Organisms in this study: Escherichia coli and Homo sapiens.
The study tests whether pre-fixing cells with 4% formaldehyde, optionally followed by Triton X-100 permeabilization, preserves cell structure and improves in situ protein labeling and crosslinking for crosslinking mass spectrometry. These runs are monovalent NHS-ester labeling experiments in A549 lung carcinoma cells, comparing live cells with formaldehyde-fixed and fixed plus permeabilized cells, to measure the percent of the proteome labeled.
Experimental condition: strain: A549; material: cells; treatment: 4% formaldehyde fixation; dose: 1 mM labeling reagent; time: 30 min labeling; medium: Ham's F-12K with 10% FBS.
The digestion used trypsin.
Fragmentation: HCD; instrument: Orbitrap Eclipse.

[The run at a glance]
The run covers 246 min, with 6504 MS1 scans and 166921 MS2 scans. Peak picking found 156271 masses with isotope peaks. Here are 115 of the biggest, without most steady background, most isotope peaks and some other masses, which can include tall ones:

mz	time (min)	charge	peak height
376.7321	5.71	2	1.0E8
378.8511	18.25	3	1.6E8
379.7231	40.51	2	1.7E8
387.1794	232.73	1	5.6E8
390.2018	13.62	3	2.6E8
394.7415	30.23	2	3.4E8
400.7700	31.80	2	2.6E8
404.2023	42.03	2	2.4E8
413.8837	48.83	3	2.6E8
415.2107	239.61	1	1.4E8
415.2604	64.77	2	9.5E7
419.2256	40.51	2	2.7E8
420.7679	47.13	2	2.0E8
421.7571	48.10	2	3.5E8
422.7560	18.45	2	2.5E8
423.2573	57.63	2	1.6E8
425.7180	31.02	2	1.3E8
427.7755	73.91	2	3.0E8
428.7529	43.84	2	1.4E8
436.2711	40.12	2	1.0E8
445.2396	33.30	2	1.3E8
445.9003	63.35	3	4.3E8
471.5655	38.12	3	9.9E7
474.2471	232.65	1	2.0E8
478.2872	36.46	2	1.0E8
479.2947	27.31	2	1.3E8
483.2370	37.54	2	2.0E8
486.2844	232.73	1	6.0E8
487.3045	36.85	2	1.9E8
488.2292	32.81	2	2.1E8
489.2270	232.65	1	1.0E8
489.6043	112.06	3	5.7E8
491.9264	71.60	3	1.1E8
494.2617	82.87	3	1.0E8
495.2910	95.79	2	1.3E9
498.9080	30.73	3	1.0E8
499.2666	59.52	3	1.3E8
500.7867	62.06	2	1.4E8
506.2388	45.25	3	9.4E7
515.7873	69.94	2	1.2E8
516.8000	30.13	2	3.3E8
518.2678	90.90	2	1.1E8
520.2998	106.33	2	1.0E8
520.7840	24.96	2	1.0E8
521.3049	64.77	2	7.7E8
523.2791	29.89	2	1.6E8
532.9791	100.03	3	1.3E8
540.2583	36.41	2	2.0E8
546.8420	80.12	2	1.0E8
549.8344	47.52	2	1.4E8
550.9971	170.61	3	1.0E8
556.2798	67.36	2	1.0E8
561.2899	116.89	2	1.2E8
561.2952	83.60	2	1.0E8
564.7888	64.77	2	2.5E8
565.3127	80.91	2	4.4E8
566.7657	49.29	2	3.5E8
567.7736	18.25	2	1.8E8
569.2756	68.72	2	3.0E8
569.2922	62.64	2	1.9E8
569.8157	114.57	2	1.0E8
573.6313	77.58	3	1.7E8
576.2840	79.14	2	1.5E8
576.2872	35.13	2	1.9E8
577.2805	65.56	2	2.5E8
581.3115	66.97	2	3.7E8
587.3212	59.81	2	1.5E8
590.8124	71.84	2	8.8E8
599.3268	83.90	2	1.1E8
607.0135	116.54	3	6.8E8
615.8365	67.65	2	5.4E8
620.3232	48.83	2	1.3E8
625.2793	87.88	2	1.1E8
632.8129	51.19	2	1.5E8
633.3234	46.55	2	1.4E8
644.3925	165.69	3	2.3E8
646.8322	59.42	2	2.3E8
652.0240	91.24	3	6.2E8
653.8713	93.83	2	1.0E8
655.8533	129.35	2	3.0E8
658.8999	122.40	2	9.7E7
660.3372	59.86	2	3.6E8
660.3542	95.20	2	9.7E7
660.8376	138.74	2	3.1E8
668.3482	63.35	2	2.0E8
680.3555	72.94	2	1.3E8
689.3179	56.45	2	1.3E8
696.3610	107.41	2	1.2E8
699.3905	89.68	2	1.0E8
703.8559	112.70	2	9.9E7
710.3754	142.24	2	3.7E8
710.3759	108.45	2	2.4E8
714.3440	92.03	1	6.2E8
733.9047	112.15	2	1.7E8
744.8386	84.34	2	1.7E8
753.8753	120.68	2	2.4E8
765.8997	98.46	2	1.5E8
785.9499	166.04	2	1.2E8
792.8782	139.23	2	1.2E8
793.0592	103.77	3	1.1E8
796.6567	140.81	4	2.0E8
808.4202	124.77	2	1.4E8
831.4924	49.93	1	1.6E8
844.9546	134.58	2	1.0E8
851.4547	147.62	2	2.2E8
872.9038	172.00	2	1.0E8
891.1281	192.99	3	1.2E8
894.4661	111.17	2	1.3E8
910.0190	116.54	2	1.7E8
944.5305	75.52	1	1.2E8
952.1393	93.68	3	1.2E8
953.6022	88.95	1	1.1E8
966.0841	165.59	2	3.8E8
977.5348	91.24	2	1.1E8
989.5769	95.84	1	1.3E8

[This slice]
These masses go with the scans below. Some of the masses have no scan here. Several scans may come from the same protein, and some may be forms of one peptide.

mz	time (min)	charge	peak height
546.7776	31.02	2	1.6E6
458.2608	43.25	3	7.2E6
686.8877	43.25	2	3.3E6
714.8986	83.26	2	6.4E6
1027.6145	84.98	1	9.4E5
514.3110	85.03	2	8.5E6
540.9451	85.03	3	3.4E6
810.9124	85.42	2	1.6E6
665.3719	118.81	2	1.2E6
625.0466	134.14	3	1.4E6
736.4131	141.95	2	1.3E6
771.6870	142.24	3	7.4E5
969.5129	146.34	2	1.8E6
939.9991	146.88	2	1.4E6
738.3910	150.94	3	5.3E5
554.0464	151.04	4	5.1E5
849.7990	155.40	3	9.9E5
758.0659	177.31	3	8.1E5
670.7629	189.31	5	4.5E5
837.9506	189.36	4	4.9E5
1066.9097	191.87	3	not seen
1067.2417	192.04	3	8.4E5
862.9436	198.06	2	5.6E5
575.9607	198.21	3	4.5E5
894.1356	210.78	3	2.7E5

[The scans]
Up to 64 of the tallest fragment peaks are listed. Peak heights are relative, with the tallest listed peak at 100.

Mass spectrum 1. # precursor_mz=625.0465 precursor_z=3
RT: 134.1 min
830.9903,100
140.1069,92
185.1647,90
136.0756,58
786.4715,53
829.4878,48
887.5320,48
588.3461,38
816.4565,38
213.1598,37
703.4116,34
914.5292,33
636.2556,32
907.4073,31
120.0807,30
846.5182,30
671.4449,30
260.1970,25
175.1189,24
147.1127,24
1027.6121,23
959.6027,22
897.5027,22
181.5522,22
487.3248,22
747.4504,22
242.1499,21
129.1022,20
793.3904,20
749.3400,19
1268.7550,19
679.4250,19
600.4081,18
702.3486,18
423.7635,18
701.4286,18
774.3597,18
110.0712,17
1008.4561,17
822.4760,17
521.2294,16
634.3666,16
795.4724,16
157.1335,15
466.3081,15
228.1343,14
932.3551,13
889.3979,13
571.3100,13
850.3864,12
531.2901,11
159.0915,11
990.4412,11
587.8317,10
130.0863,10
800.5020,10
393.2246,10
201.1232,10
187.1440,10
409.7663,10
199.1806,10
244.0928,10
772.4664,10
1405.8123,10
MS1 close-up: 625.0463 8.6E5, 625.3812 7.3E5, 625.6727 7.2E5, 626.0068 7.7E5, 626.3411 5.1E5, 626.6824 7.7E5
Fragment assignments:
y1 +K 147.1127
y2 +L 260.1970
y3²⁺ +I 187.1440
y4 +N 487.3248
y5 +I 600.4081
y6 +A 671.4449
y7 +D 786.4715
y8 +Q 914.5292
y9 +L 1027.6121
y11 +GK[Propionyl] 1268.7550
y12 +H 1405.8123
y12²⁺ 703.4116
y13²⁺ +K[Propionyl] 795.4724
y14²⁺ +A 830.9903
y15²⁺ +L 887.5320
b2 +VL 213.1598
b7 846.5182
b7²⁺ 423.7635
b8 +L 959.6027
y1-H2O 129.1022
y1-NH3 130.0863
y8-NH3 897.5027
y14-NH3²⁺ 822.4760
b5-NH3 588.3461
b7-NH3 829.4878
a2 185.1647
internal-IN 228.1343
internal-GK[Propionyl] 242.1499
internal-QD 244.0928
internal-AK[Propionyl]H 393.2246
Imm-H 110.0712
Possible sequences:
#1 VLAK[Propionyl]HGK[Propionyl]LQDAINILK	very likely

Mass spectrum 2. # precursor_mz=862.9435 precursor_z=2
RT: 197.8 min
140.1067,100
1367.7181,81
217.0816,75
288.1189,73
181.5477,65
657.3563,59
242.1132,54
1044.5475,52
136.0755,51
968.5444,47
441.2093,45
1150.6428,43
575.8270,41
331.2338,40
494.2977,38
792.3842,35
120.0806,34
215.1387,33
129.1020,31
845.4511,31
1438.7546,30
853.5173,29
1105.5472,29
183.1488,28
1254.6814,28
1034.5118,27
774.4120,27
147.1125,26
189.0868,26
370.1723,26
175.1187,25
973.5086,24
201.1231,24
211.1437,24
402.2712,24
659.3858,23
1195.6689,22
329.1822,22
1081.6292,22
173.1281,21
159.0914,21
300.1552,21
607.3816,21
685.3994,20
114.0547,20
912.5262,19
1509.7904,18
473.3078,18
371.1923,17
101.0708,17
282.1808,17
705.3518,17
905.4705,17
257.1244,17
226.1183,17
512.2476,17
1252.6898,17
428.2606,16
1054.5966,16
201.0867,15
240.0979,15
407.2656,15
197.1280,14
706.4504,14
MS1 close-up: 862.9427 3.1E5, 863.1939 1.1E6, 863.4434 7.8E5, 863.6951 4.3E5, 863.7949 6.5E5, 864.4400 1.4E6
Fragment assignments:
y1 +K 147.1125
y3 +FL 407.2656
y4 +S 494.2977
y5 +L 607.3816
y6 +V 706.4504
y7 +F 853.5173
y8 +D 968.5444
y9 +L 1081.6292
y10 +N 1195.6689
y11 +G 1252.6898
b2 +SE 217.0816
b3 +A 288.1189
y1-H2O 129.1020
a2 189.0868
internal-AAN 257.1244
Imm-F 120.0806
Possible sequences:
#1 SEAANGNLDFVLSFLK	near certain
Another precursor seems to contribute: TLLPLLLESSTESVAEISSNSLER/3 at m/z 863.46, with y1 175.1187, b2 215.1387, y6 705.3518, y7 792.3842, y8 905.4705, y9 1034.5118, y10 1105.5472

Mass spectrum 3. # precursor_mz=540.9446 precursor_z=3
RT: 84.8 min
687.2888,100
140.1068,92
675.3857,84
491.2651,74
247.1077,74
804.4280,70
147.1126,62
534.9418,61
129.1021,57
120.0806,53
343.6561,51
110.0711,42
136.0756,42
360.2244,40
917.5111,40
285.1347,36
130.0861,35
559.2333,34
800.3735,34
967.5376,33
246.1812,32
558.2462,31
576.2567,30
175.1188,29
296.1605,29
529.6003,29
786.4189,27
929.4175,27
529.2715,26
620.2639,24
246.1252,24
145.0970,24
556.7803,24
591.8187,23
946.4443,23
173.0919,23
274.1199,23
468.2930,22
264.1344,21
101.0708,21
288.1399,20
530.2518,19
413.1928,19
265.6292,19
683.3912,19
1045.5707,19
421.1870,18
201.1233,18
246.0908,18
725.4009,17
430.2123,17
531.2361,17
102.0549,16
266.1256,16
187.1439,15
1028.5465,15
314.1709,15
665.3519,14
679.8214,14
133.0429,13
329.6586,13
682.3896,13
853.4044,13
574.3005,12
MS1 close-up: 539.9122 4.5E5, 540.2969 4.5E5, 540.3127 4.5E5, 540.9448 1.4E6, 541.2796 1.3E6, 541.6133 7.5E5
Fragment assignments:
y1 +K 147.1126
y2 +V 246.1812
y3 +N 360.2244
y4 +M 491.2651
y5 +K[Propionyl] 675.3857
y6 +E 804.4280
y7 +L 917.5111
y8 +Q 1045.5707
y9²⁺ +H 591.8187
y10²⁺ +F 665.3519
b4 576.2567
b7 +QLE 946.4443
y1-H2O 129.1021
y1-NH3 130.0861
y6-H2O 786.4189
y8-NH3 1028.5465
b2-H2O 274.1199
b3-H2O 421.1870
b4-H2O 558.2462
b4-NH3 559.2333
b5-NH3 687.2888
b5-H2O²⁺ 343.6561
b6-NH3 800.3735
b7-NH3 929.4175
b8-H2O²⁺ 556.7803
a1 101.0708
a2 264.1344
p-H2O³⁺ 534.9418
internal-MN 246.0908
internal-HQ 266.1256
internal-FH 285.1347
internal-EK[Propionyl]-H2O 296.1605
internal-EK[Propionyl] 314.1709
internal-FHQ 413.1928
internal-K[Propionyl]MN 430.2123
Imm-E 102.0549
Imm-H 110.0711
Imm-F 120.0806
Imm-Y 136.0756
Possible sequences:
#1 QYFHQLEK[Propionyl]MNVK	very likely

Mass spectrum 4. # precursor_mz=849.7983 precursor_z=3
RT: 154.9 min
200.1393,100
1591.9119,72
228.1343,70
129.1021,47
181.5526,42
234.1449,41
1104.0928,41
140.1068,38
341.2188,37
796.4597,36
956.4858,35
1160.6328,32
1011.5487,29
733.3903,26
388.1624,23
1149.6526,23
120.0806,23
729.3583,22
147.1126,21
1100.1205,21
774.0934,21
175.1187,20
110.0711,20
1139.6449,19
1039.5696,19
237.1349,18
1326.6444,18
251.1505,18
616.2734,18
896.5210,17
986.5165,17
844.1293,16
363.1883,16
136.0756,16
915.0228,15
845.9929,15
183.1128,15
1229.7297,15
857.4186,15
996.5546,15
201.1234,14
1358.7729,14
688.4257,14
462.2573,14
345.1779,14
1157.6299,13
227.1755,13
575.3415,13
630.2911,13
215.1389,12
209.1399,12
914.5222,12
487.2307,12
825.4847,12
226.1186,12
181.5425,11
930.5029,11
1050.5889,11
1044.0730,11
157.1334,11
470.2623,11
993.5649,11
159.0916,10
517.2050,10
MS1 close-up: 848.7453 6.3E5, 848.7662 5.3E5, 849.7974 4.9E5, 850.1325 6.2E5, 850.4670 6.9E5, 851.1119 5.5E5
Fragment assignments:
y1 +K 147.1126
y2 +S 234.1449
y3 +E 363.1883
y4 +V 462.2573
y5 +L 575.3415
y6 +L 688.4257
y7 +H 825.4847
y8 +A 896.5210
y9 +D 1011.5487
y10 +K 1139.6449
y14 1591.9119
y14²⁺ 796.4597
y15²⁺ +V 845.9929
y16²⁺ +H 914.5222
y18²⁺ +SY 1039.5696
y19²⁺ +E 1104.0928
y20²⁺ +L 1160.6328
y20³⁺ 774.0934
b2 +NL 228.1343
b3 +L 341.2188
b4 +E 470.2623
b7 +SYH 857.4186
b8 +V 956.4858
b20²⁺ 1157.6299
y1-H2O 129.1021
y3-H2O 345.1779
a2 200.1393
p-NH3³⁺ 844.1293
internal-HV-CO 209.1399
internal-LL 227.1755
internal-HV 237.1349
internal-HL 251.1505
internal-SYH 388.1624
internal-SYHV 487.2307
internal-ESYH 517.2050
Imm-H 110.0711
Imm-Y 136.0756
y16²⁺ iso1 915.0228
Possible sequences:
#1 NLLESYHVPELIKDAHLLVESK	near certain

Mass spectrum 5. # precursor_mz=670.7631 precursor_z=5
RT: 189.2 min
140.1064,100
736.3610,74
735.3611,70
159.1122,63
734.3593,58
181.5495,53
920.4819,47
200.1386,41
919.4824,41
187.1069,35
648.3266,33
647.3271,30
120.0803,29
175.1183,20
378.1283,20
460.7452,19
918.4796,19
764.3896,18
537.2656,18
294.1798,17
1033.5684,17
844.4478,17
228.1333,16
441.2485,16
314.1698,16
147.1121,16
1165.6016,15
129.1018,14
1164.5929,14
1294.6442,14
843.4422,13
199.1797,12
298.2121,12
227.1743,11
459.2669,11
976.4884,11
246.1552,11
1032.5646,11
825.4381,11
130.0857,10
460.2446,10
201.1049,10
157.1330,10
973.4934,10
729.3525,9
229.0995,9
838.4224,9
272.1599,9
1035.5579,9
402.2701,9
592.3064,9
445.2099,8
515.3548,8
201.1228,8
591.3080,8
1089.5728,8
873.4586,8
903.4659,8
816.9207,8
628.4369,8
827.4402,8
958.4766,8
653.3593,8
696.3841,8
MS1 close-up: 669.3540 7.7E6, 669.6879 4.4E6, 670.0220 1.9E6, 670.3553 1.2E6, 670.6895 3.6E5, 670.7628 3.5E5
Fragment assignments:
y1 +K 147.1121
y4 +DFQ 537.2656
y6 +NL 764.3896
y9 +ESK[Propionyl] 1164.5929
b2 +NL 228.1333
b11²⁺ 648.3266
y1-H2O 129.1018
y1-NH3 130.0857
a2 200.1386
Imm-F 120.0803
y9 iso1 1165.6016
Possible sequences:
#1 NLLESYHVPELIKDAHLLVESK[Propionyl]NLDFQK via the M+1 peak	toss-up

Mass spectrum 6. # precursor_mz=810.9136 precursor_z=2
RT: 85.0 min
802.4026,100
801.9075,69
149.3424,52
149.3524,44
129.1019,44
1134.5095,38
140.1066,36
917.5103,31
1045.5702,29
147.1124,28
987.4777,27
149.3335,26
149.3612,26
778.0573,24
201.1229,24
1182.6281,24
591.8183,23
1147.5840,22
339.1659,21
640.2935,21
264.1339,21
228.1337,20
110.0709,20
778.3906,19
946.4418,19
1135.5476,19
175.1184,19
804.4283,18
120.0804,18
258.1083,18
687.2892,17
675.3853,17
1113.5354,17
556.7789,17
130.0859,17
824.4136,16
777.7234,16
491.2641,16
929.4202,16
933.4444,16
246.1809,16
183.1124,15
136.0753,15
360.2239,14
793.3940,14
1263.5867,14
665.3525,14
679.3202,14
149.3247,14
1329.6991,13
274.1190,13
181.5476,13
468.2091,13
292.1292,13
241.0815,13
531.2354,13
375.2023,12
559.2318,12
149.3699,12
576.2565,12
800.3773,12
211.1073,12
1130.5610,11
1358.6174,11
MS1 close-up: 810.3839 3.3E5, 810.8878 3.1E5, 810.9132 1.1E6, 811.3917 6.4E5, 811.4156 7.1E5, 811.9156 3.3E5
The same neutral mass as scan 3, in a different charge state and at about the same time. Recurring here: that scan's y3, y4, y5, y6, y7, y8, y9²⁺ and y10²⁺.
Fragment assignments:
y1 +K 147.1124
y2 +V 246.1809
y3 +N 360.2239
y4 +M 491.2641
y5 +K[Propionyl] 675.3853
y6 +E 804.4283
y7 +L 917.5103
y8 +Q 1045.5702
y9 +H 1182.6281
y9²⁺ 591.8183
y10 +F 1329.6991
y10²⁺ 665.3525
b2 +QY 292.1292
b4 +FH 576.2565
b7 +QLE 946.4418
b8 +K[Propionyl] 1130.5610
y1-H2O 129.1019
y1-NH3 130.0859
b2-H2O 274.1190
b4-NH3 559.2318
b5-NH3 687.2892
b6-NH3 800.3773
b7-NH3 929.4202
b8-NH3 1113.5354
b8-H2O²⁺ 556.7789
b10-NH3 1358.6174
b10-H2O²⁺ 679.3202
a2 264.1339
p-H2O²⁺ 801.9075
p-NH3²⁺ 802.4026
Imm-H 110.0709
Imm-F 120.0804
Imm-Y 136.0753
Possible sequences:
#1 QYFHQLEK[Propionyl]MNVK	very likely

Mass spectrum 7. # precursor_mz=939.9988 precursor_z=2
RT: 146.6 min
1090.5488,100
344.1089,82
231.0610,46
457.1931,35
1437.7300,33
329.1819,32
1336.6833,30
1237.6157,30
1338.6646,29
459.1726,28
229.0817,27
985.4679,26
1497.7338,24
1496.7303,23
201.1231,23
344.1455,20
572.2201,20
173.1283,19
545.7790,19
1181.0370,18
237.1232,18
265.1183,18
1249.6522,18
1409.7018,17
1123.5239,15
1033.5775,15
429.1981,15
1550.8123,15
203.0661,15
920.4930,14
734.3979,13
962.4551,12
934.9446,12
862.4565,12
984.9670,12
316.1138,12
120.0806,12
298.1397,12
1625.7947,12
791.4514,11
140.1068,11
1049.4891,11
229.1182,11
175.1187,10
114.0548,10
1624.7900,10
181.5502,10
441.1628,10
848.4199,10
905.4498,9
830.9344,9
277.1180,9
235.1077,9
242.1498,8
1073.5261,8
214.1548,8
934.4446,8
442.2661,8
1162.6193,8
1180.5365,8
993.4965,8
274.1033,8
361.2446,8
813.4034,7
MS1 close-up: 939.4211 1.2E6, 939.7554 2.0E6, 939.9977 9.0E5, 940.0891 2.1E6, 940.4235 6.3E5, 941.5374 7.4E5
Fragment assignments:
y3 +TLK 361.2446
y7 791.4514
y8 +E 920.4930
y9 +L 1033.5775
y10 +E 1162.6193
y11 +S 1249.6522
y12 +S 1336.6833
y13 +T 1437.7300
y14 +L 1550.8123
b2 +TV 201.1231
b3 +Q 329.1819
b4 +L 442.2661
y15-H2O²⁺ 830.9344
a2 173.1283
Possible sequences:
#1 TVQLTSSELESTLETLK	near certain

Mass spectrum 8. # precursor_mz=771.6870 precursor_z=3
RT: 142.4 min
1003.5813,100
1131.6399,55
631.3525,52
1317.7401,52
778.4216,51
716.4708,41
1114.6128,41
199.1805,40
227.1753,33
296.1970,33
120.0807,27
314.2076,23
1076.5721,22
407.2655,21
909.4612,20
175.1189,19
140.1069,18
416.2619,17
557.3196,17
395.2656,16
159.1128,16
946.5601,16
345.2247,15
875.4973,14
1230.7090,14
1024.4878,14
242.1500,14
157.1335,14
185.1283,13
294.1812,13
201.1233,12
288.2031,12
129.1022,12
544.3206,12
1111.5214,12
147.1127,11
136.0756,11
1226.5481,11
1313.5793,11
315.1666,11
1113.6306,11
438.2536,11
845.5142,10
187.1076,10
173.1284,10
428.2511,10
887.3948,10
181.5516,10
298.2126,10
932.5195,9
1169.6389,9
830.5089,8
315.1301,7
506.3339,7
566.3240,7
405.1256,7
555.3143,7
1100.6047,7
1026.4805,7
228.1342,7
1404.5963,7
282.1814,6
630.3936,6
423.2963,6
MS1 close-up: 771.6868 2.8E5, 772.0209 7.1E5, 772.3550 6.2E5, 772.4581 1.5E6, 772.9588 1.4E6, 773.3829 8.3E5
Fragment assignments:
y1 +R 175.1189
y2 +L 288.2031
y3 +G 345.2247
y4 +A 416.2619
y5 +Q 544.3206
y6 +S 631.3525
y7 +F 778.4216
y8 +M 909.4612
y9 +D 1024.4878
y10 +S 1111.5214
y11 +D 1226.5481
y12 +S 1313.5793
b2 +AI 185.1283
b3 +L 298.2126
b5 +QE 555.3143
b8 +N[Deamidated]GC[Carbamidomethyl] 887.3948
b13 1404.5963
a2 157.1335
internal-AGL 242.1500
internal-SDSD 405.1256
Imm-F 120.0807
Possible sequences:
#1 AILQEN[Deamidated]GC[Carbamidomethyl]LSDSDMFSQAGLR	very likely

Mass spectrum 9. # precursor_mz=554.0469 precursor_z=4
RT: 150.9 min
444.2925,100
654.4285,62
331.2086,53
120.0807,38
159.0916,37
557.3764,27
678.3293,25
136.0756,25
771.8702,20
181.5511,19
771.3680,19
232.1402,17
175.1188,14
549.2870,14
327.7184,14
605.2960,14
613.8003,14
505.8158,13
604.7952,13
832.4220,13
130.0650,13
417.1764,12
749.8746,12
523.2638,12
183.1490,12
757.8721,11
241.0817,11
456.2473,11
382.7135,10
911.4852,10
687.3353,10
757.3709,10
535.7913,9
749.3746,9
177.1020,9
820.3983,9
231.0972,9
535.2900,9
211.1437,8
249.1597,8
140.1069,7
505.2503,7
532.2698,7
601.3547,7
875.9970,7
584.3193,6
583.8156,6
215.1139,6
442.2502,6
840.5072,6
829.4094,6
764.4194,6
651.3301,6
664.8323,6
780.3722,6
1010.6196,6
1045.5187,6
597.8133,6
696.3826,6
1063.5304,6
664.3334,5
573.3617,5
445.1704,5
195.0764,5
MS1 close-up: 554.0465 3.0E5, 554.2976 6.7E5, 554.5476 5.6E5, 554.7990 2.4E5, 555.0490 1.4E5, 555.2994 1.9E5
Fragment assignments:
y1 +R 175.1188
y2 +G 232.1402
y3 +V 331.2086
y4 +L 444.2925
y5 +L 557.3764
y6 +P 654.4285
y6²⁺ 327.7184
y7 +W 840.5072
y14²⁺ 875.9970
b9 1063.5304
b9²⁺ 532.2698
b10²⁺ +Y 613.8003
b11²⁺ +F 687.3353
b12²⁺ +W 780.3722
y2-NH3 215.1139
b2-H2O 241.0817
b4-H2O 445.1704
b9-H2O 1045.5187
b9-H2O²⁺ 523.2638
b10-H2O²⁺ 604.7952
b11-H2O²⁺ 678.3293
b12-H2O²⁺ 771.3680
a2 231.0972
internal-PI-CO 183.1490
internal-PI 211.1437
internal-PIRPH 601.3547
internal-PIRPHY 764.4194
Imm-F 120.0807
Imm-Y 136.0756
Imm-W 159.0916
b10-H2O²⁺ iso1 605.2960
b12-H2O²⁺ iso1 771.8702
Possible sequences:
#1 EEGFPIRPHYFWPLLVGR	near certain

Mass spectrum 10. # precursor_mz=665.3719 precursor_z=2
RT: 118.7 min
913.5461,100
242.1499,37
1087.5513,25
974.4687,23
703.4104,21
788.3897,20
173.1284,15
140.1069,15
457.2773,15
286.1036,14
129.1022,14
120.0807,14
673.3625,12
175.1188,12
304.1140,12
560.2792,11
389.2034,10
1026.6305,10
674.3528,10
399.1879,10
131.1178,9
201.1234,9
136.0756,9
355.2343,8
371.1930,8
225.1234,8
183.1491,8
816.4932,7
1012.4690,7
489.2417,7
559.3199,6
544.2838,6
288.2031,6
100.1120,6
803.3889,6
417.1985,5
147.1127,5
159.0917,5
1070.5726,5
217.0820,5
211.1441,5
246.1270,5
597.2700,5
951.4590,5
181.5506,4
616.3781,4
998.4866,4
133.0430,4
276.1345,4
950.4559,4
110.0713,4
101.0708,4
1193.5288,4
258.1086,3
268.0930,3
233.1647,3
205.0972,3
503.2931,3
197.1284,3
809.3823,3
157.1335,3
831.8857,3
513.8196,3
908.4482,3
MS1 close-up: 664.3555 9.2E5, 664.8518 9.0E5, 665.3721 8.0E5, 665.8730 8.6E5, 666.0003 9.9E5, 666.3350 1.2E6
Fragment assignments:
y1 +R 175.1188
y2 +I 288.2031
y4 +QS 503.2931
y5 +L 616.3781
y6 +S 703.4104
y7 +I 816.4932
y8 +P 913.5461
y8²⁺ 457.2773
y9 +L 1026.6305
y9²⁺ 513.8196
b3 +SN[Deamidated]T 304.1140
b4 +L 417.1985
b3-H2O 286.1036
b4-H2O 399.1879
a4 389.2034
Imm-Q 101.0708
Possible sequences:
#1 SN[Deamidated]TLPISLQSIR	near certain

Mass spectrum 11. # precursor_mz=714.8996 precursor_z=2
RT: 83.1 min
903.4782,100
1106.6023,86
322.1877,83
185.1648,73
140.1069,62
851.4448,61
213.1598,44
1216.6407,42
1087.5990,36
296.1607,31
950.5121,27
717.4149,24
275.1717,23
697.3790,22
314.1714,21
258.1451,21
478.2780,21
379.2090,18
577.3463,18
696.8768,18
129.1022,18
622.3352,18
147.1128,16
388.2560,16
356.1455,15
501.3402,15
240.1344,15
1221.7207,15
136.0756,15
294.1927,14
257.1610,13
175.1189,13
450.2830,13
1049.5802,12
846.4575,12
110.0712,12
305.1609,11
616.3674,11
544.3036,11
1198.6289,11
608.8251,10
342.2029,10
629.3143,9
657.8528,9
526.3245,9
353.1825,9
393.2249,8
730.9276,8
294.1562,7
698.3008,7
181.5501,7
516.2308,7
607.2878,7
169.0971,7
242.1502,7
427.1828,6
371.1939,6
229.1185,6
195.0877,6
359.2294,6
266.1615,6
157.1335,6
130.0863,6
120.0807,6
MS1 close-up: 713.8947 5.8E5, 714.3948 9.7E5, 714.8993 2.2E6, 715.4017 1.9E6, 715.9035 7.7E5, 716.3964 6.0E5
Fragment assignments:
y1 +K 147.1128
y2 +Q 275.1717
y3 +I 388.2560
y4 +L 501.3402
y5 +D 616.3674
y6 +T 717.4149
y7 +E 846.4575
y8 +G 903.4782
y9 +K[Propionyl] 1087.5990
y9²⁺ 544.3036
y10 +E 1216.6407
y10²⁺ 608.8251
b2 +LV 213.1598
b3 +E 342.2029
b4 +K[Propionyl] 526.3245
y1-H2O 129.1022
y1-NH3 130.0863
y2-H2O 257.1610
y2-NH3 258.1451
y10-H2O 1198.6289
a2 185.1648
internal-EK[Propionyl]G-H2O 353.1825
internal-EK[Propionyl]G 371.1939
Possible sequences:
#1 LVEK[Propionyl]GETDLIQK	very likely

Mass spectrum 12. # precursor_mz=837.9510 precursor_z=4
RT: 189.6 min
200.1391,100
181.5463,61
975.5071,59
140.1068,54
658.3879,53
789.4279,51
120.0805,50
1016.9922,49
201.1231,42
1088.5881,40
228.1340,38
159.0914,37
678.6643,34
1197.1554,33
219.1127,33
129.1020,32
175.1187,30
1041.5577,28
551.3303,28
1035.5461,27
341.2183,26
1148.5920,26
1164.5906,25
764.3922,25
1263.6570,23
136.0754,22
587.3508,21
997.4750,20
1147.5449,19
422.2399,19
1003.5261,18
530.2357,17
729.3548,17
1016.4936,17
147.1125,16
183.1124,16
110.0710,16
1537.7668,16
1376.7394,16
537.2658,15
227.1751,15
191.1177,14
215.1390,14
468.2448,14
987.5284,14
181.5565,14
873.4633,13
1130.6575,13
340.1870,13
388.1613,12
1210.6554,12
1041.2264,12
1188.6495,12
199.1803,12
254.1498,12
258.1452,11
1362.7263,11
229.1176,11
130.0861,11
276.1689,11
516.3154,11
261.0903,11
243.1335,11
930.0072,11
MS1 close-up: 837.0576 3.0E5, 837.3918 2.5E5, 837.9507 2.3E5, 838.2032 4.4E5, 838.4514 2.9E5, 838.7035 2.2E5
Fragment assignments:
y1 +K 147.1125
y3 +FQ 422.2399
y4 +D 537.2658
y6 +NL 764.3922
y8 +SK[Propionyl] 1035.5461
y9 +E 1164.5906
y10 +V 1263.6570
y11 +L 1376.7394
y20²⁺ 1197.1554
y25³⁺ 1003.5261
y26³⁺ +L 1041.2264
b2 +NL 228.1340
b3 +L 341.2183
y1-H2O 129.1020
y1-NH3 130.0861
y2-NH3 258.1452
y20-NH3²⁺ 1188.6495
a2 200.1391
internal-PEL 340.1870
internal-SYH 388.1613
Imm-H 110.0710
Imm-F 120.0805
Imm-Y 136.0754
y26³⁺ iso1 1041.5577
Possible sequences:
#1 NLLESYHVPELIKDAHLLVESK[Propionyl]NLDFQK	toss-up

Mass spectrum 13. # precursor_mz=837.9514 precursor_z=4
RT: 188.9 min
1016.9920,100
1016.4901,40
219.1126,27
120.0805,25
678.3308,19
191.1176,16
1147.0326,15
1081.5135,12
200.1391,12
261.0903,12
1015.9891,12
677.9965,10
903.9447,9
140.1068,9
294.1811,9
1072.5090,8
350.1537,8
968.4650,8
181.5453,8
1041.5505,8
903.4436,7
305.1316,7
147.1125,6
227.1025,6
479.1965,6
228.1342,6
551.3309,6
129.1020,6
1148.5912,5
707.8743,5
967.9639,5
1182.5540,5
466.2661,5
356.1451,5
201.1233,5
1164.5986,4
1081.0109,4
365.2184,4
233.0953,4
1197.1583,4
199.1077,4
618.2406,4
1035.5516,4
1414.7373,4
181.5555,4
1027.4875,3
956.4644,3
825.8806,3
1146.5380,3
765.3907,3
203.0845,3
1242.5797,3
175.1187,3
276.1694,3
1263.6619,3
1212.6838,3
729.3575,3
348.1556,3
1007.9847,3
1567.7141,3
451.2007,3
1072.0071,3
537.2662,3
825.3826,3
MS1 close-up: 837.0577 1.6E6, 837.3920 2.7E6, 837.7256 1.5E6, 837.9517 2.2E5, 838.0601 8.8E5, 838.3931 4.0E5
Fragment assignments:
y1 +K 147.1125
y4 +DFQ 537.2662
y8 1035.5516
y9 +E 1164.5986
y10 +V 1263.6619
y20²⁺ 1197.1583
b2 +NL 228.1342
y1-H2O 129.1020
a2 200.1391
Imm-F 120.0805
Possible sequences:
#1 NLLESYHVPELIKDAHLLVESK[Propionyl]NLDFQK	long shot

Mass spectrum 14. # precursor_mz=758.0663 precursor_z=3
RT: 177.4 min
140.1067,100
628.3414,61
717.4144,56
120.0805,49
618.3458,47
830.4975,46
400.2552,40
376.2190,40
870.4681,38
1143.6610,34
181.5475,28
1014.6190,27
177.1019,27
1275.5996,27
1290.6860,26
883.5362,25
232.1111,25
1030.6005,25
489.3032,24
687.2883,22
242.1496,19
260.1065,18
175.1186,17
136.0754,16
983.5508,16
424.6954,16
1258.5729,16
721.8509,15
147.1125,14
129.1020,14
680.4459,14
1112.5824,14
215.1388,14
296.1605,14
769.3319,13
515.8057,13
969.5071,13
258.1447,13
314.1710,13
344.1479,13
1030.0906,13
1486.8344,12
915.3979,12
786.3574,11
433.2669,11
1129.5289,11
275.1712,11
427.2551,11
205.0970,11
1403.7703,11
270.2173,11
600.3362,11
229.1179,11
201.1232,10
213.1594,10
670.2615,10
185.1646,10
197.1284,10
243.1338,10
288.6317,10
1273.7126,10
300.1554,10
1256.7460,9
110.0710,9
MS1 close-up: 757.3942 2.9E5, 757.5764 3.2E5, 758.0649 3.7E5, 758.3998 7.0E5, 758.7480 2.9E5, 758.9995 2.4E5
Fragment assignments:
y1 +K 147.1125
y2 +Q 275.1712
y3 +T 376.2190
y4 +L 489.3032
y5 +E 618.3458
y6 +V 717.4144
y7 +L 830.4975
y8 +K[Propionyl] 1014.6190
y9 +E 1143.6610
y10 +L 1256.7460
y12 +ET 1486.8344
b2 +C[Carbamidomethyl]V 260.1065
b6 687.2883
b7 +V 786.3574
b8 +E 915.3979
b10 +TL 1129.5289
b11 +E 1258.5729
b12²⁺ +K[Propionyl] 721.8509
y1-H2O 129.1020
y2-NH3 258.1447
y5-H2O 600.3362
b6-NH3 670.2615
b7-NH3 769.3319
a2 232.1111
internal-LEK[Propionyl] 427.2551
Possible sequences:
#1 C[Carbamidomethyl]VANNQVETLEK[Propionyl]LVELTQK	very likely

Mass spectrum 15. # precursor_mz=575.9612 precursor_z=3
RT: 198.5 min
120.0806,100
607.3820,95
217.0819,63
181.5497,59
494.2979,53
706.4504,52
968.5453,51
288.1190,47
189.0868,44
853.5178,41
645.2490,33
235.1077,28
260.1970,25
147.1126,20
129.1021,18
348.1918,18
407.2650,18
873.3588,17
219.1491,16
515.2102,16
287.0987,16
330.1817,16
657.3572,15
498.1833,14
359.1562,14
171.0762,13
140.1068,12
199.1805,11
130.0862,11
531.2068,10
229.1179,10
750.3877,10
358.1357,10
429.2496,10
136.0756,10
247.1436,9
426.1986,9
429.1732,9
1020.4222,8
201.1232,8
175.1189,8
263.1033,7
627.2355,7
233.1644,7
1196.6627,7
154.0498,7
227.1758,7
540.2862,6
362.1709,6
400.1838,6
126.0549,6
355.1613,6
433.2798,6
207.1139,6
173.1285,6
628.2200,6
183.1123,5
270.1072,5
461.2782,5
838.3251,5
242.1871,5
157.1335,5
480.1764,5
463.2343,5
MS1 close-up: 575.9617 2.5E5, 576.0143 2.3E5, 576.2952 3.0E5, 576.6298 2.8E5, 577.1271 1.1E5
Compared with scan 2, the neutral mass is about 0.99 Da heavier. Recurring here: that scan's b3, y1, y3, y4, y5, y6, y7 and y8.
Fragment assignments:
y1 +K 147.1126
y2 +L 260.1970
y3 +F 407.2650
y4 +S 494.2979
y5 +L 607.3820
y6 +V 706.4504
y7 +F 853.5178
y8 +D 968.5453
b2 +SE 217.0819
b3 +A 288.1190
b4 +A 359.1562
b6 +N[Deamidated]G 531.2068
b7 +N 645.2490
b9 +LD 873.3588
b10 +F 1020.4222
y1-H2O 129.1021
y1-NH3 130.0862
y2-H2O 242.1871
b3-H2O 270.1072
b7-H2O 627.2355
b7-NH3 628.2200
a2 189.0868
internal-LS-CO 173.1285
internal-LS-H2O 183.1123
internal-LS 201.1232
internal-SF-CO 207.1139
internal-FV-CO 219.1491
internal-LD 229.1179
internal-SF 235.1077
internal-FV 247.1436
internal-DF 263.1033
internal-N[Deamidated]GN 287.0987
internal-LSF-H2O 330.1817
internal-LSF 348.1918
internal-AN[Deamidated]GN 358.1357
internal-DFV 362.1709
internal-N[Deamidated]GNL 400.1838
internal-LSFL 461.2782
Imm-F 120.0806
Possible sequences:
#1 SEAAN[Deamidated]GNLDFVLSFLK	very likely
#2 SEAANGN[Deamidated]LDFVLSFLK	long shot
The site of the modification is ambiguous.

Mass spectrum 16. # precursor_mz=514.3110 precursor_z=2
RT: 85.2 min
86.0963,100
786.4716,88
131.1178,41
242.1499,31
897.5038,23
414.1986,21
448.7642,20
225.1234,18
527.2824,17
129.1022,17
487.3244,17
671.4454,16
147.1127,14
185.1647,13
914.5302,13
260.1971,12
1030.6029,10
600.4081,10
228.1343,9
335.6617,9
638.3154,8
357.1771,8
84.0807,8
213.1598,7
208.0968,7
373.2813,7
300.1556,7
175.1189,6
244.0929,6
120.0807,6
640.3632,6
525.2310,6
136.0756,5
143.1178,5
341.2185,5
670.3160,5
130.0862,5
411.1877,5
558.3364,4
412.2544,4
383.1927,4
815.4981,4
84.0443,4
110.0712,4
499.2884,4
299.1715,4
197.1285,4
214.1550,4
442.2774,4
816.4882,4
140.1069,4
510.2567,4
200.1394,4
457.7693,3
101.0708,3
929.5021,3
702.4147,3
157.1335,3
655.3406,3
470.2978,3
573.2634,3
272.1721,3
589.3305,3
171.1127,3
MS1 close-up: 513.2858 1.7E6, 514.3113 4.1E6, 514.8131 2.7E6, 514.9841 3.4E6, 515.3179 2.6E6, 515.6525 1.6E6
Compared with scan 1, this peptide measures about 845.51 Da lighter. Shared peaks include scan 1's y1, y2, y4, y5, y6, y7 and y8.
Fragment assignments:
y1 +K 147.1127
y2 +L 260.1971
y3 +I 373.2813
y4 +N 487.3244
y5 +I 600.4081
y6 +A 671.4454
y7 +D 786.4716
y8 +Q 914.5302
y8²⁺ 457.7693
b2 +LQ 242.1499
b3 +D 357.1771
b6 +AIN 655.3406
y1-H2O 129.1022
y1-NH3 130.0862
y4-NH3 470.2978
y8-NH3 897.5038
y8-H2O²⁺ 448.7642
b2-NH3 225.1234
b4-NH3 411.1877
b6-NH3 638.3154
a2 214.1550
internal-IN-CO 200.1394
internal-IN 228.1343
internal-QD 244.0929
internal-AIN 299.1715
internal-DAI 300.1556
internal-INI 341.2185
internal-AINI 412.2544
internal-DAIN 414.1986
Imm-Q-NH3 84.0443
Imm-K-NH3 84.0807
Imm-L/I 86.0963
Imm-Q 101.0708
Possible sequences:
#1 LQDAINILK	near certain

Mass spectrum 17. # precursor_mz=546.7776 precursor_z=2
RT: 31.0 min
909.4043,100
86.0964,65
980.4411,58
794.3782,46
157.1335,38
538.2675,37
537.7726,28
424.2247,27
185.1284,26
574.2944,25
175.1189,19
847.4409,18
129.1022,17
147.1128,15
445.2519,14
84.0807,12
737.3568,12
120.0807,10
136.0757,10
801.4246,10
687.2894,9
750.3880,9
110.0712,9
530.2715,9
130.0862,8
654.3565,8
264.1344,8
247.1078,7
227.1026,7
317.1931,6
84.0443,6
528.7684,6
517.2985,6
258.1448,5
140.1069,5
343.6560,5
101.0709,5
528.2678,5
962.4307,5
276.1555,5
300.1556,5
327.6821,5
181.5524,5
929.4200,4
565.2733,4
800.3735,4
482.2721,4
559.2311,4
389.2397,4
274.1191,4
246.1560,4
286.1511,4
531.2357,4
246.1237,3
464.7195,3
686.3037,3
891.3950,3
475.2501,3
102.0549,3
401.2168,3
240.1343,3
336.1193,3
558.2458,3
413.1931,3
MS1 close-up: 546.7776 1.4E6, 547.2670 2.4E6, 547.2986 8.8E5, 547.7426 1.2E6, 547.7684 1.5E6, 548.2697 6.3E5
Against scan 3, this peptide measures about 528.27 Da lighter. Shared peaks include that scan's y1. Shifted by that mass, divided by the ion's charge: scan 3's y6 to 276.1555 (y2 here), y7 to 389.2397 (y3 here), y8 to 517.2985 (y4 here), y9²⁺ to 327.6821 (y5²⁺ here), y10²⁺ to 401.2168 (y6²⁺ here).
Fragment assignments:
y1 +K 147.1128
y2 +E 276.1555
y3 +L 389.2397
y4 +Q 517.2985
y5 +H 654.3565
y5²⁺ 327.6821
y6 +F 801.4246
y6²⁺ 401.2168
y1-H2O 129.1022
y1-NH3 130.0862
y2-H2O 258.1448
b2-H2O 274.1191
b4-H2O 558.2458
b4-NH3 559.2311
b5-H2O 686.3037
b5-NH3 687.2894
b5-H2O²⁺ 343.6560
b6-NH3 800.3735
b7-NH3 929.4200
b7-H2O²⁺ 464.7195
a1 101.0709
a2 264.1344
p-H2O²⁺ 537.7726
p-NH3²⁺ 538.2675
internal-FHQ 413.1931
Imm-E-H2O 84.0443
Imm-K-NH3 84.0807
Imm-L/I 86.0964
Imm-E 102.0549
Imm-H 110.0712
Imm-F 120.0807
Imm-Y 136.0757
Possible sequences:
#1 QYFHQLEK	near certain
Another precursor seems to contribute: IADGYEQAAR/2 at m/z 547.27, with y1 175.1189, b2 185.1284, y2 246.1560, b3 300.1556, y3 317.1931, y4 445.2519, y5 574.2944, y6 737.3568, y7 794.3782, y8 909.4043, y9 980.4411

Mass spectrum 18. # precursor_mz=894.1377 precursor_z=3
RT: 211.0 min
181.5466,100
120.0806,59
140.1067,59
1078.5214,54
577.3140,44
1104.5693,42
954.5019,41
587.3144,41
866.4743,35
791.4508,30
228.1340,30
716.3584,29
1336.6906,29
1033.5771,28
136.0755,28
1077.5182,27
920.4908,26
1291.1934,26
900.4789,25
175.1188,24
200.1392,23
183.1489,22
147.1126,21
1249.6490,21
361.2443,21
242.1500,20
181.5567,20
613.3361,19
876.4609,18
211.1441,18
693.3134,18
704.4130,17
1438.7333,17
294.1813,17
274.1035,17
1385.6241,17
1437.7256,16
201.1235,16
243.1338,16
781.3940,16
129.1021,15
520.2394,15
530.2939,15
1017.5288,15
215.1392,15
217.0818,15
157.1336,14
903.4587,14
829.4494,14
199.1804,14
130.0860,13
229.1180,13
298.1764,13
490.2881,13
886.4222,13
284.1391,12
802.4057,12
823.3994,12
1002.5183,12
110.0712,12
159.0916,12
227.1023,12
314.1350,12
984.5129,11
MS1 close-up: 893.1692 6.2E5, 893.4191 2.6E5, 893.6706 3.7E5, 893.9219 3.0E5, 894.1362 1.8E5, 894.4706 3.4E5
Against scan 7, the neutral mass is about 801.41 Da heavier. Recurring here: that scan's y3, y7, y8, y9, y11, y12 and y13. Moved by the same mass: scan 7's b2 to 1002.5183 (b8 here).
Fragment assignments:
y1 +K 147.1126
y3 +TL 361.2443
y4 +E 490.2881
y6 +TL 704.4130
y7 +S 791.4508
y8 +E 920.4908
y9 +L 1033.5771
y11 +SE 1249.6490
y12 +S 1336.6906
y13 +T 1437.7256
b2 +NL 228.1340
b6 802.4057
b7 +T 903.4587
b8 +V 1002.5183
y1-H2O 129.1021
y1-NH3 130.0860
b7-NH3 886.4222
b8-H2O 984.5129
b10-H2O²⁺ 613.3361
a2 200.1392
Imm-F 120.0806
y13 iso1 1438.7333
Possible sequences:
#1 NLDFQK[Propionyl]TVQLTSSELESTLETLK	very likely

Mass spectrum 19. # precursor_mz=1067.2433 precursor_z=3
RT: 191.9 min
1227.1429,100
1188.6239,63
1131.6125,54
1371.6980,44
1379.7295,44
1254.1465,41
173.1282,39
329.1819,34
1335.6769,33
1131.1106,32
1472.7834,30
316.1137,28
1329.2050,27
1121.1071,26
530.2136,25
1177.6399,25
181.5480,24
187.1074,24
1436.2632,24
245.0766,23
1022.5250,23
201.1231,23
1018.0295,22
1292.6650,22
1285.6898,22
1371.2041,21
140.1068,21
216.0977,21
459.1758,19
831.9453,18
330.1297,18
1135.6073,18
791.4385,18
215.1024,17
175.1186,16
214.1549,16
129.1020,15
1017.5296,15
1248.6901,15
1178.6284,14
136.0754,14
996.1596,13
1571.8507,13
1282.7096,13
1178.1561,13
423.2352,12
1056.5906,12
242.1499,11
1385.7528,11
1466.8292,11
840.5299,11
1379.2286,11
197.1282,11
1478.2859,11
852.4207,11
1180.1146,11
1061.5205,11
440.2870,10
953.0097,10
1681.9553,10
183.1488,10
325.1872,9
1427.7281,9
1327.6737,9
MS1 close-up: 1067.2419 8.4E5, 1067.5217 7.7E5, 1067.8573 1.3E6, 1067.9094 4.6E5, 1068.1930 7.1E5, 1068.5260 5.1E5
Fragment assignments:
y7 840.5299
y11 1282.7096
y14 +TLK[Carbamidomethyl] 1681.9553
y18²⁺ 1056.5906
y19²⁺ +E 1121.1071
y20²⁺ +L 1177.6399
y22²⁺ +SE 1285.6898
y23²⁺ +S 1329.2050
y24²⁺ +T 1379.7295
y25²⁺ +L 1436.2632
b2 +TV 201.1231
b3 +Q 329.1819
y1-H2O 129.1020
y24-NH3²⁺ 1371.2041
b13-H2O 1371.6980
a2 173.1282
Possible sequences:
#1 TVQLTSSELESTLETLK[Carbamidomethyl]AENQPIRDVLK	long shot

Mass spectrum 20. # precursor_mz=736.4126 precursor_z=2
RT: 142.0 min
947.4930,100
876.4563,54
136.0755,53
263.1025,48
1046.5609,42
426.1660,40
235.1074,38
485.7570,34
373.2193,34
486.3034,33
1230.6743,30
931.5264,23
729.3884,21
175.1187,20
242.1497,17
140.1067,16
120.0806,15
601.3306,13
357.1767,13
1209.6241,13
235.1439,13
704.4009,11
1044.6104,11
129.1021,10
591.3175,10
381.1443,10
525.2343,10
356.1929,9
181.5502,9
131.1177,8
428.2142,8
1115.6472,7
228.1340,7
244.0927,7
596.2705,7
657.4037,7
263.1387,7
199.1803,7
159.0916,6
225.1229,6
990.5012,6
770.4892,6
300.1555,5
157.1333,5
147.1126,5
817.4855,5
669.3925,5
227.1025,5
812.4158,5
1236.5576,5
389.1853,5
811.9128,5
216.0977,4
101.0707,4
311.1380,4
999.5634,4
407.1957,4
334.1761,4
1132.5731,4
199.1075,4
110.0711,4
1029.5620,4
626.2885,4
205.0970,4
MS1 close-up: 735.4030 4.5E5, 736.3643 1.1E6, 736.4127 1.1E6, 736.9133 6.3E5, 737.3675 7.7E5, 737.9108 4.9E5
Relative to scan 16, the neutral mass is about 444.20 Da heavier. The peaks in common include scan 16's b2, b3 and y1. Shifted by that mass: that scan's y2 to 704.4009 (y5 here), y3 to 817.4855 (y6 here), y4 to 931.5264 (y7 here), y5 to 1044.6104 (y8 here), y6 to 1115.6472 (y9 here).
Fragment assignments:
y1 +K 147.1126
y3 +EM 407.1957
y4 +K[Propionyl] 591.3175
y5 +L 704.4009
y6 +I 817.4855
y7 +N 931.5264
y8 +I 1044.6104
y9 +A 1115.6472
y10 +D 1230.6743
b2 +LQ 242.1497
b3 +D 357.1767
b4 +A 428.2142
y1-H2O 129.1021
y3-H2O 389.1853
b2-NH3 225.1229
Imm-Q 101.0707
Possible sequences:
#1 LQDAINILK[Propionyl]EMK	very likely

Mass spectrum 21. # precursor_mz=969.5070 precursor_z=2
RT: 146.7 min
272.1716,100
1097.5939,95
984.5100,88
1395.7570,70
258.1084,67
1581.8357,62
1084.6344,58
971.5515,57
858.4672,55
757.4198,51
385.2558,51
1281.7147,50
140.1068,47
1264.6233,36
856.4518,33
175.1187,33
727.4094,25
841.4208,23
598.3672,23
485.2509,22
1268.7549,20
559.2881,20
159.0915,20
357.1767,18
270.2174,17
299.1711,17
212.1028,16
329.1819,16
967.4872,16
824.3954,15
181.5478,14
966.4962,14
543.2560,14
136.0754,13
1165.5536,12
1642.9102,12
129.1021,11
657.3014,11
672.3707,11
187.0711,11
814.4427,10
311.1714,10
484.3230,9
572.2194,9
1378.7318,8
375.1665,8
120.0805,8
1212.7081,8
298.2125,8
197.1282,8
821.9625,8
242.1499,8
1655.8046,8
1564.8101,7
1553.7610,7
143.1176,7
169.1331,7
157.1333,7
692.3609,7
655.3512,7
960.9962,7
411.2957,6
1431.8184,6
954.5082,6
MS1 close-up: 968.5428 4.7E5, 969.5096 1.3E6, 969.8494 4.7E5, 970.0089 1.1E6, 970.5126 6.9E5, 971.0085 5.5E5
Fragment assignments:
y1 +R 175.1187
y2 +P 272.1716
y3 +I 385.2558
y4 +V 484.3230
y5 +N 598.3672
y6 +E 727.4094
y7 +E 856.4518
y8 +Q 984.5100
y9 +I 1097.5939
y10 +K[Propionyl] 1281.7147
y11 +N 1395.7570
y12 +W 1581.8357
b2 +AD 187.0711
b3 +A 258.1084
b4 +V 357.1767
b5 +W 543.2560
b6 +N 657.3014
b7 +K[Propionyl] 841.4208
b8 +I 954.5082
b13 1553.7610
y8-H2O 966.4962
y8-NH3 967.4872
y11-NH3 1378.7318
y12-NH3 1564.8101
b7-NH3 824.3954
a4 329.1819
p-NH3²⁺ 960.9962
internal-IQ 242.1499
internal-K[Propionyl]I-CO 270.2174
internal-K[Propionyl]I 298.2125
internal-NK[Propionyl] 299.1711
internal-WNK[Propionyl] 485.2509
Imm-W 159.0915
Possible sequences:
#1 ADAVWNK[Propionyl]IQEENVIPR	very likely

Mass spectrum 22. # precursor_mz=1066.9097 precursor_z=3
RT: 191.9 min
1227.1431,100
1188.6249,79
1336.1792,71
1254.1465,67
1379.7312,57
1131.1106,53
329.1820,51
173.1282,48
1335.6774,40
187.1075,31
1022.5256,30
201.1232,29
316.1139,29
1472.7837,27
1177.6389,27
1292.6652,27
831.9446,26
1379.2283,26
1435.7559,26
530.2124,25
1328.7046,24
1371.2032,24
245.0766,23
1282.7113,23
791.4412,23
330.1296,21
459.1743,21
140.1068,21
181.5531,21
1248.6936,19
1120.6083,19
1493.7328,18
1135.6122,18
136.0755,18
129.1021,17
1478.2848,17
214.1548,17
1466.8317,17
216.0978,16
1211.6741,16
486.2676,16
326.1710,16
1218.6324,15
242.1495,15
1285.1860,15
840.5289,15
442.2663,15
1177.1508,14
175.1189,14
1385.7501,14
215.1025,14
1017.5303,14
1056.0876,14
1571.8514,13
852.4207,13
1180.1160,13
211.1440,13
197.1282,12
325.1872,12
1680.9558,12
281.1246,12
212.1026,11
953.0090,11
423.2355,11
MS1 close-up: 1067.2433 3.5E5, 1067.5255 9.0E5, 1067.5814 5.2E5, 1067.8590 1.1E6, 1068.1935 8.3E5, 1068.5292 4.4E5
Fragment assignments:
y7 840.5289
y10 +ENQ 1211.6741
y11 +A 1282.7113
y12 +K[Propionyl] 1466.8317
y14 +TL 1680.9558
y18²⁺ 1056.0876
y19²⁺ +E 1120.6083
y20²⁺ +L 1177.1508
y23²⁺ +SSE 1328.7046
y24²⁺ +T 1379.2283
b2 +TV 201.1232
b3 +Q 329.1820
b4 +L 442.2663
y1-H2O 129.1021
a2 173.1282
y24²⁺ iso1 1379.7312
Possible sequences:
#1 TVQLTSSELESTLETLK[Propionyl]AENQPIRDVLK	toss-up

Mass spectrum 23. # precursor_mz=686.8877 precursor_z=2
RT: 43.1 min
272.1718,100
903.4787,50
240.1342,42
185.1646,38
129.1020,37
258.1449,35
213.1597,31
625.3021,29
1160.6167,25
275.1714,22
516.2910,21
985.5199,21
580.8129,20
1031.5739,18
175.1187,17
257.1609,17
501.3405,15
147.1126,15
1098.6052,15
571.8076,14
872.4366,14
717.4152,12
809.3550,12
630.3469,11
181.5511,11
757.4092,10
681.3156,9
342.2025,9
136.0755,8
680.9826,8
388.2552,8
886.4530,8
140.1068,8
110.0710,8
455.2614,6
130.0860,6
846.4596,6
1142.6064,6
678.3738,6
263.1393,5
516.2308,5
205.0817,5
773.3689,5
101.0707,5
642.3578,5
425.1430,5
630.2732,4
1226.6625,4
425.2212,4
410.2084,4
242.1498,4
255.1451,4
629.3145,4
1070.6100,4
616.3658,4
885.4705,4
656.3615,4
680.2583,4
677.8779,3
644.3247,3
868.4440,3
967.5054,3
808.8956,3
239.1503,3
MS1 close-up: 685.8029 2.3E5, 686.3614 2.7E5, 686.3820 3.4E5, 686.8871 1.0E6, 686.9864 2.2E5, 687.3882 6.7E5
Against scan 11, the neutral mass is about 56.02 Da lighter. Shared peaks include scan 11's y1, y2, y3, y4, y5, y6, y7 and y8. Shifted by that mass, divided by the ion's charge: scan 11's y9 to 1031.5739, y9²⁺ to 516.2910, y10 to 1160.6167, y10²⁺ to 580.8129.
Fragment assignments:
y1 +K 147.1126
y2 +Q 275.1714
y3 +I 388.2552
y4 +L 501.3405
y5 +D 616.3658
y6 +T 717.4152
y7 +E 846.4596
y8 +G 903.4787
y9 +K 1031.5739
y9²⁺ 516.2910
y10 +E 1160.6167
y10²⁺ 580.8129
y11²⁺ +V 630.3469
b2 +LV 213.1597
b3 +E 342.2025
b6 +KGE 656.3615
b7 +T 757.4092
b8 +D 872.4366
b9 +L 985.5199
b10 +I 1098.6052
b11 +Q 1226.6625
y1-H2O 129.1020
y1-NH3 130.0860
y2-H2O 257.1609
y2-NH3 258.1449
y8-H2O 885.4705
y8-NH3 886.4530
y10-H2O 1142.6064
y10-H2O²⁺ 571.8076
b9-H2O 967.5054
a2 185.1646
a10 1070.6100
p-H2O²⁺ 677.8779
p-NH3²⁺ 678.3738
internal-IQ 242.1498
Imm-Q 101.0707
Possible sequences:
#1 LVEKGETDLIQK	near certain

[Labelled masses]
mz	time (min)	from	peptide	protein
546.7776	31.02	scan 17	QYFHQLEK	LRPPRC
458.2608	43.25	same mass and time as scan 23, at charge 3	LVEKGETDLIQK	LRPPRC
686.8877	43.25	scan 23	LVEKGETDLIQK	LRPPRC
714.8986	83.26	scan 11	LVEK[Propionyl]GETDLIQK	LRPPRC
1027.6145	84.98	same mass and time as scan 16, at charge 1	LQDAINILK	LRPPRC
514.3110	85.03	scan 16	LQDAINILK	LRPPRC
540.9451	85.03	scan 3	QYFHQLEK[Propionyl]MNVK	LRPPRC
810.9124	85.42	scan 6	QYFHQLEK[Propionyl]MNVK	LRPPRC
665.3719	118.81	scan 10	SN[Deamidated]TLPISLQSIR	LRPPRC
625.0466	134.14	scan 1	VLAK[Propionyl]HGK[Propionyl]LQDAINILK	LRPPRC
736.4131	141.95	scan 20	LQDAINILK[Propionyl]EMK	LRPPRC
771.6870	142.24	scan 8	AILQEN[Deamidated]GC[Carbamidomethyl]LSDSDMFSQAGLR	LRPPRC
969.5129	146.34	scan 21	ADAVWNK[Propionyl]IQEENVIPR	LRPPRC
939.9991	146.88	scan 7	TVQLTSSELESTLETLK	LRPPRC
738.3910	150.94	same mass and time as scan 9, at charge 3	EEGFPIRPHYFWPLLVGR	LRPPRC
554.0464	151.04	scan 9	EEGFPIRPHYFWPLLVGR	LRPPRC
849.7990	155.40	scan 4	NLLESYHVPELIKDAHLLVESK	LRPPRC
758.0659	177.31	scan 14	C[Carbamidomethyl]VANNQVETLEK[Propionyl]LVELTQK	LRPPRC
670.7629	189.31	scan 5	NLLESYHVPELIKDAHLLVESK[Propionyl]NLDFQK via the M+1 peak (only a guess)	LRPPRC, if the peptide is right
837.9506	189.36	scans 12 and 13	NLLESYHVPELIKDAHLLVESK[Propionyl]NLDFQK (only a guess)	LRPPRC, if the peptide is right
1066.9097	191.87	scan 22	TVQLTSSELESTLETLK[Propionyl]AENQPIRDVLK (only a guess)	LRPPRC, if the peptide is right
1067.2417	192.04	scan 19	TVQLTSSELESTLETLK[Carbamidomethyl]AENQPIRDVLK (only a guess)	LRPPRC, if the peptide is right
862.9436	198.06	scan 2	SEAANGNLDFVLSFLK	LRPPRC
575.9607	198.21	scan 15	SEAAN[Deamidated]GNLDFVLSFLK (site uncertain)	LRPPRC
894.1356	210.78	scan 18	NLDFQK[Propionyl]TVQLTSSELESTLETLK	LRPPRC

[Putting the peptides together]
- Scans 1, 2, 3, 4, 6, 7, 8, 9, 10, 11, 14, 15, 16, 17, 18, 20, 21 and 23: 15 peptides of Leucine-rich PPR motif-containing protein, mitochondrial (LRPPRC, P42704). These scans cover residues 432-449, 493-541, 606-617, 628-672, 757-775, 865-876, 930-948 and 974-989 of its 1394 residues. Scans 5, 12, 13, 19 and 22 may belong here too.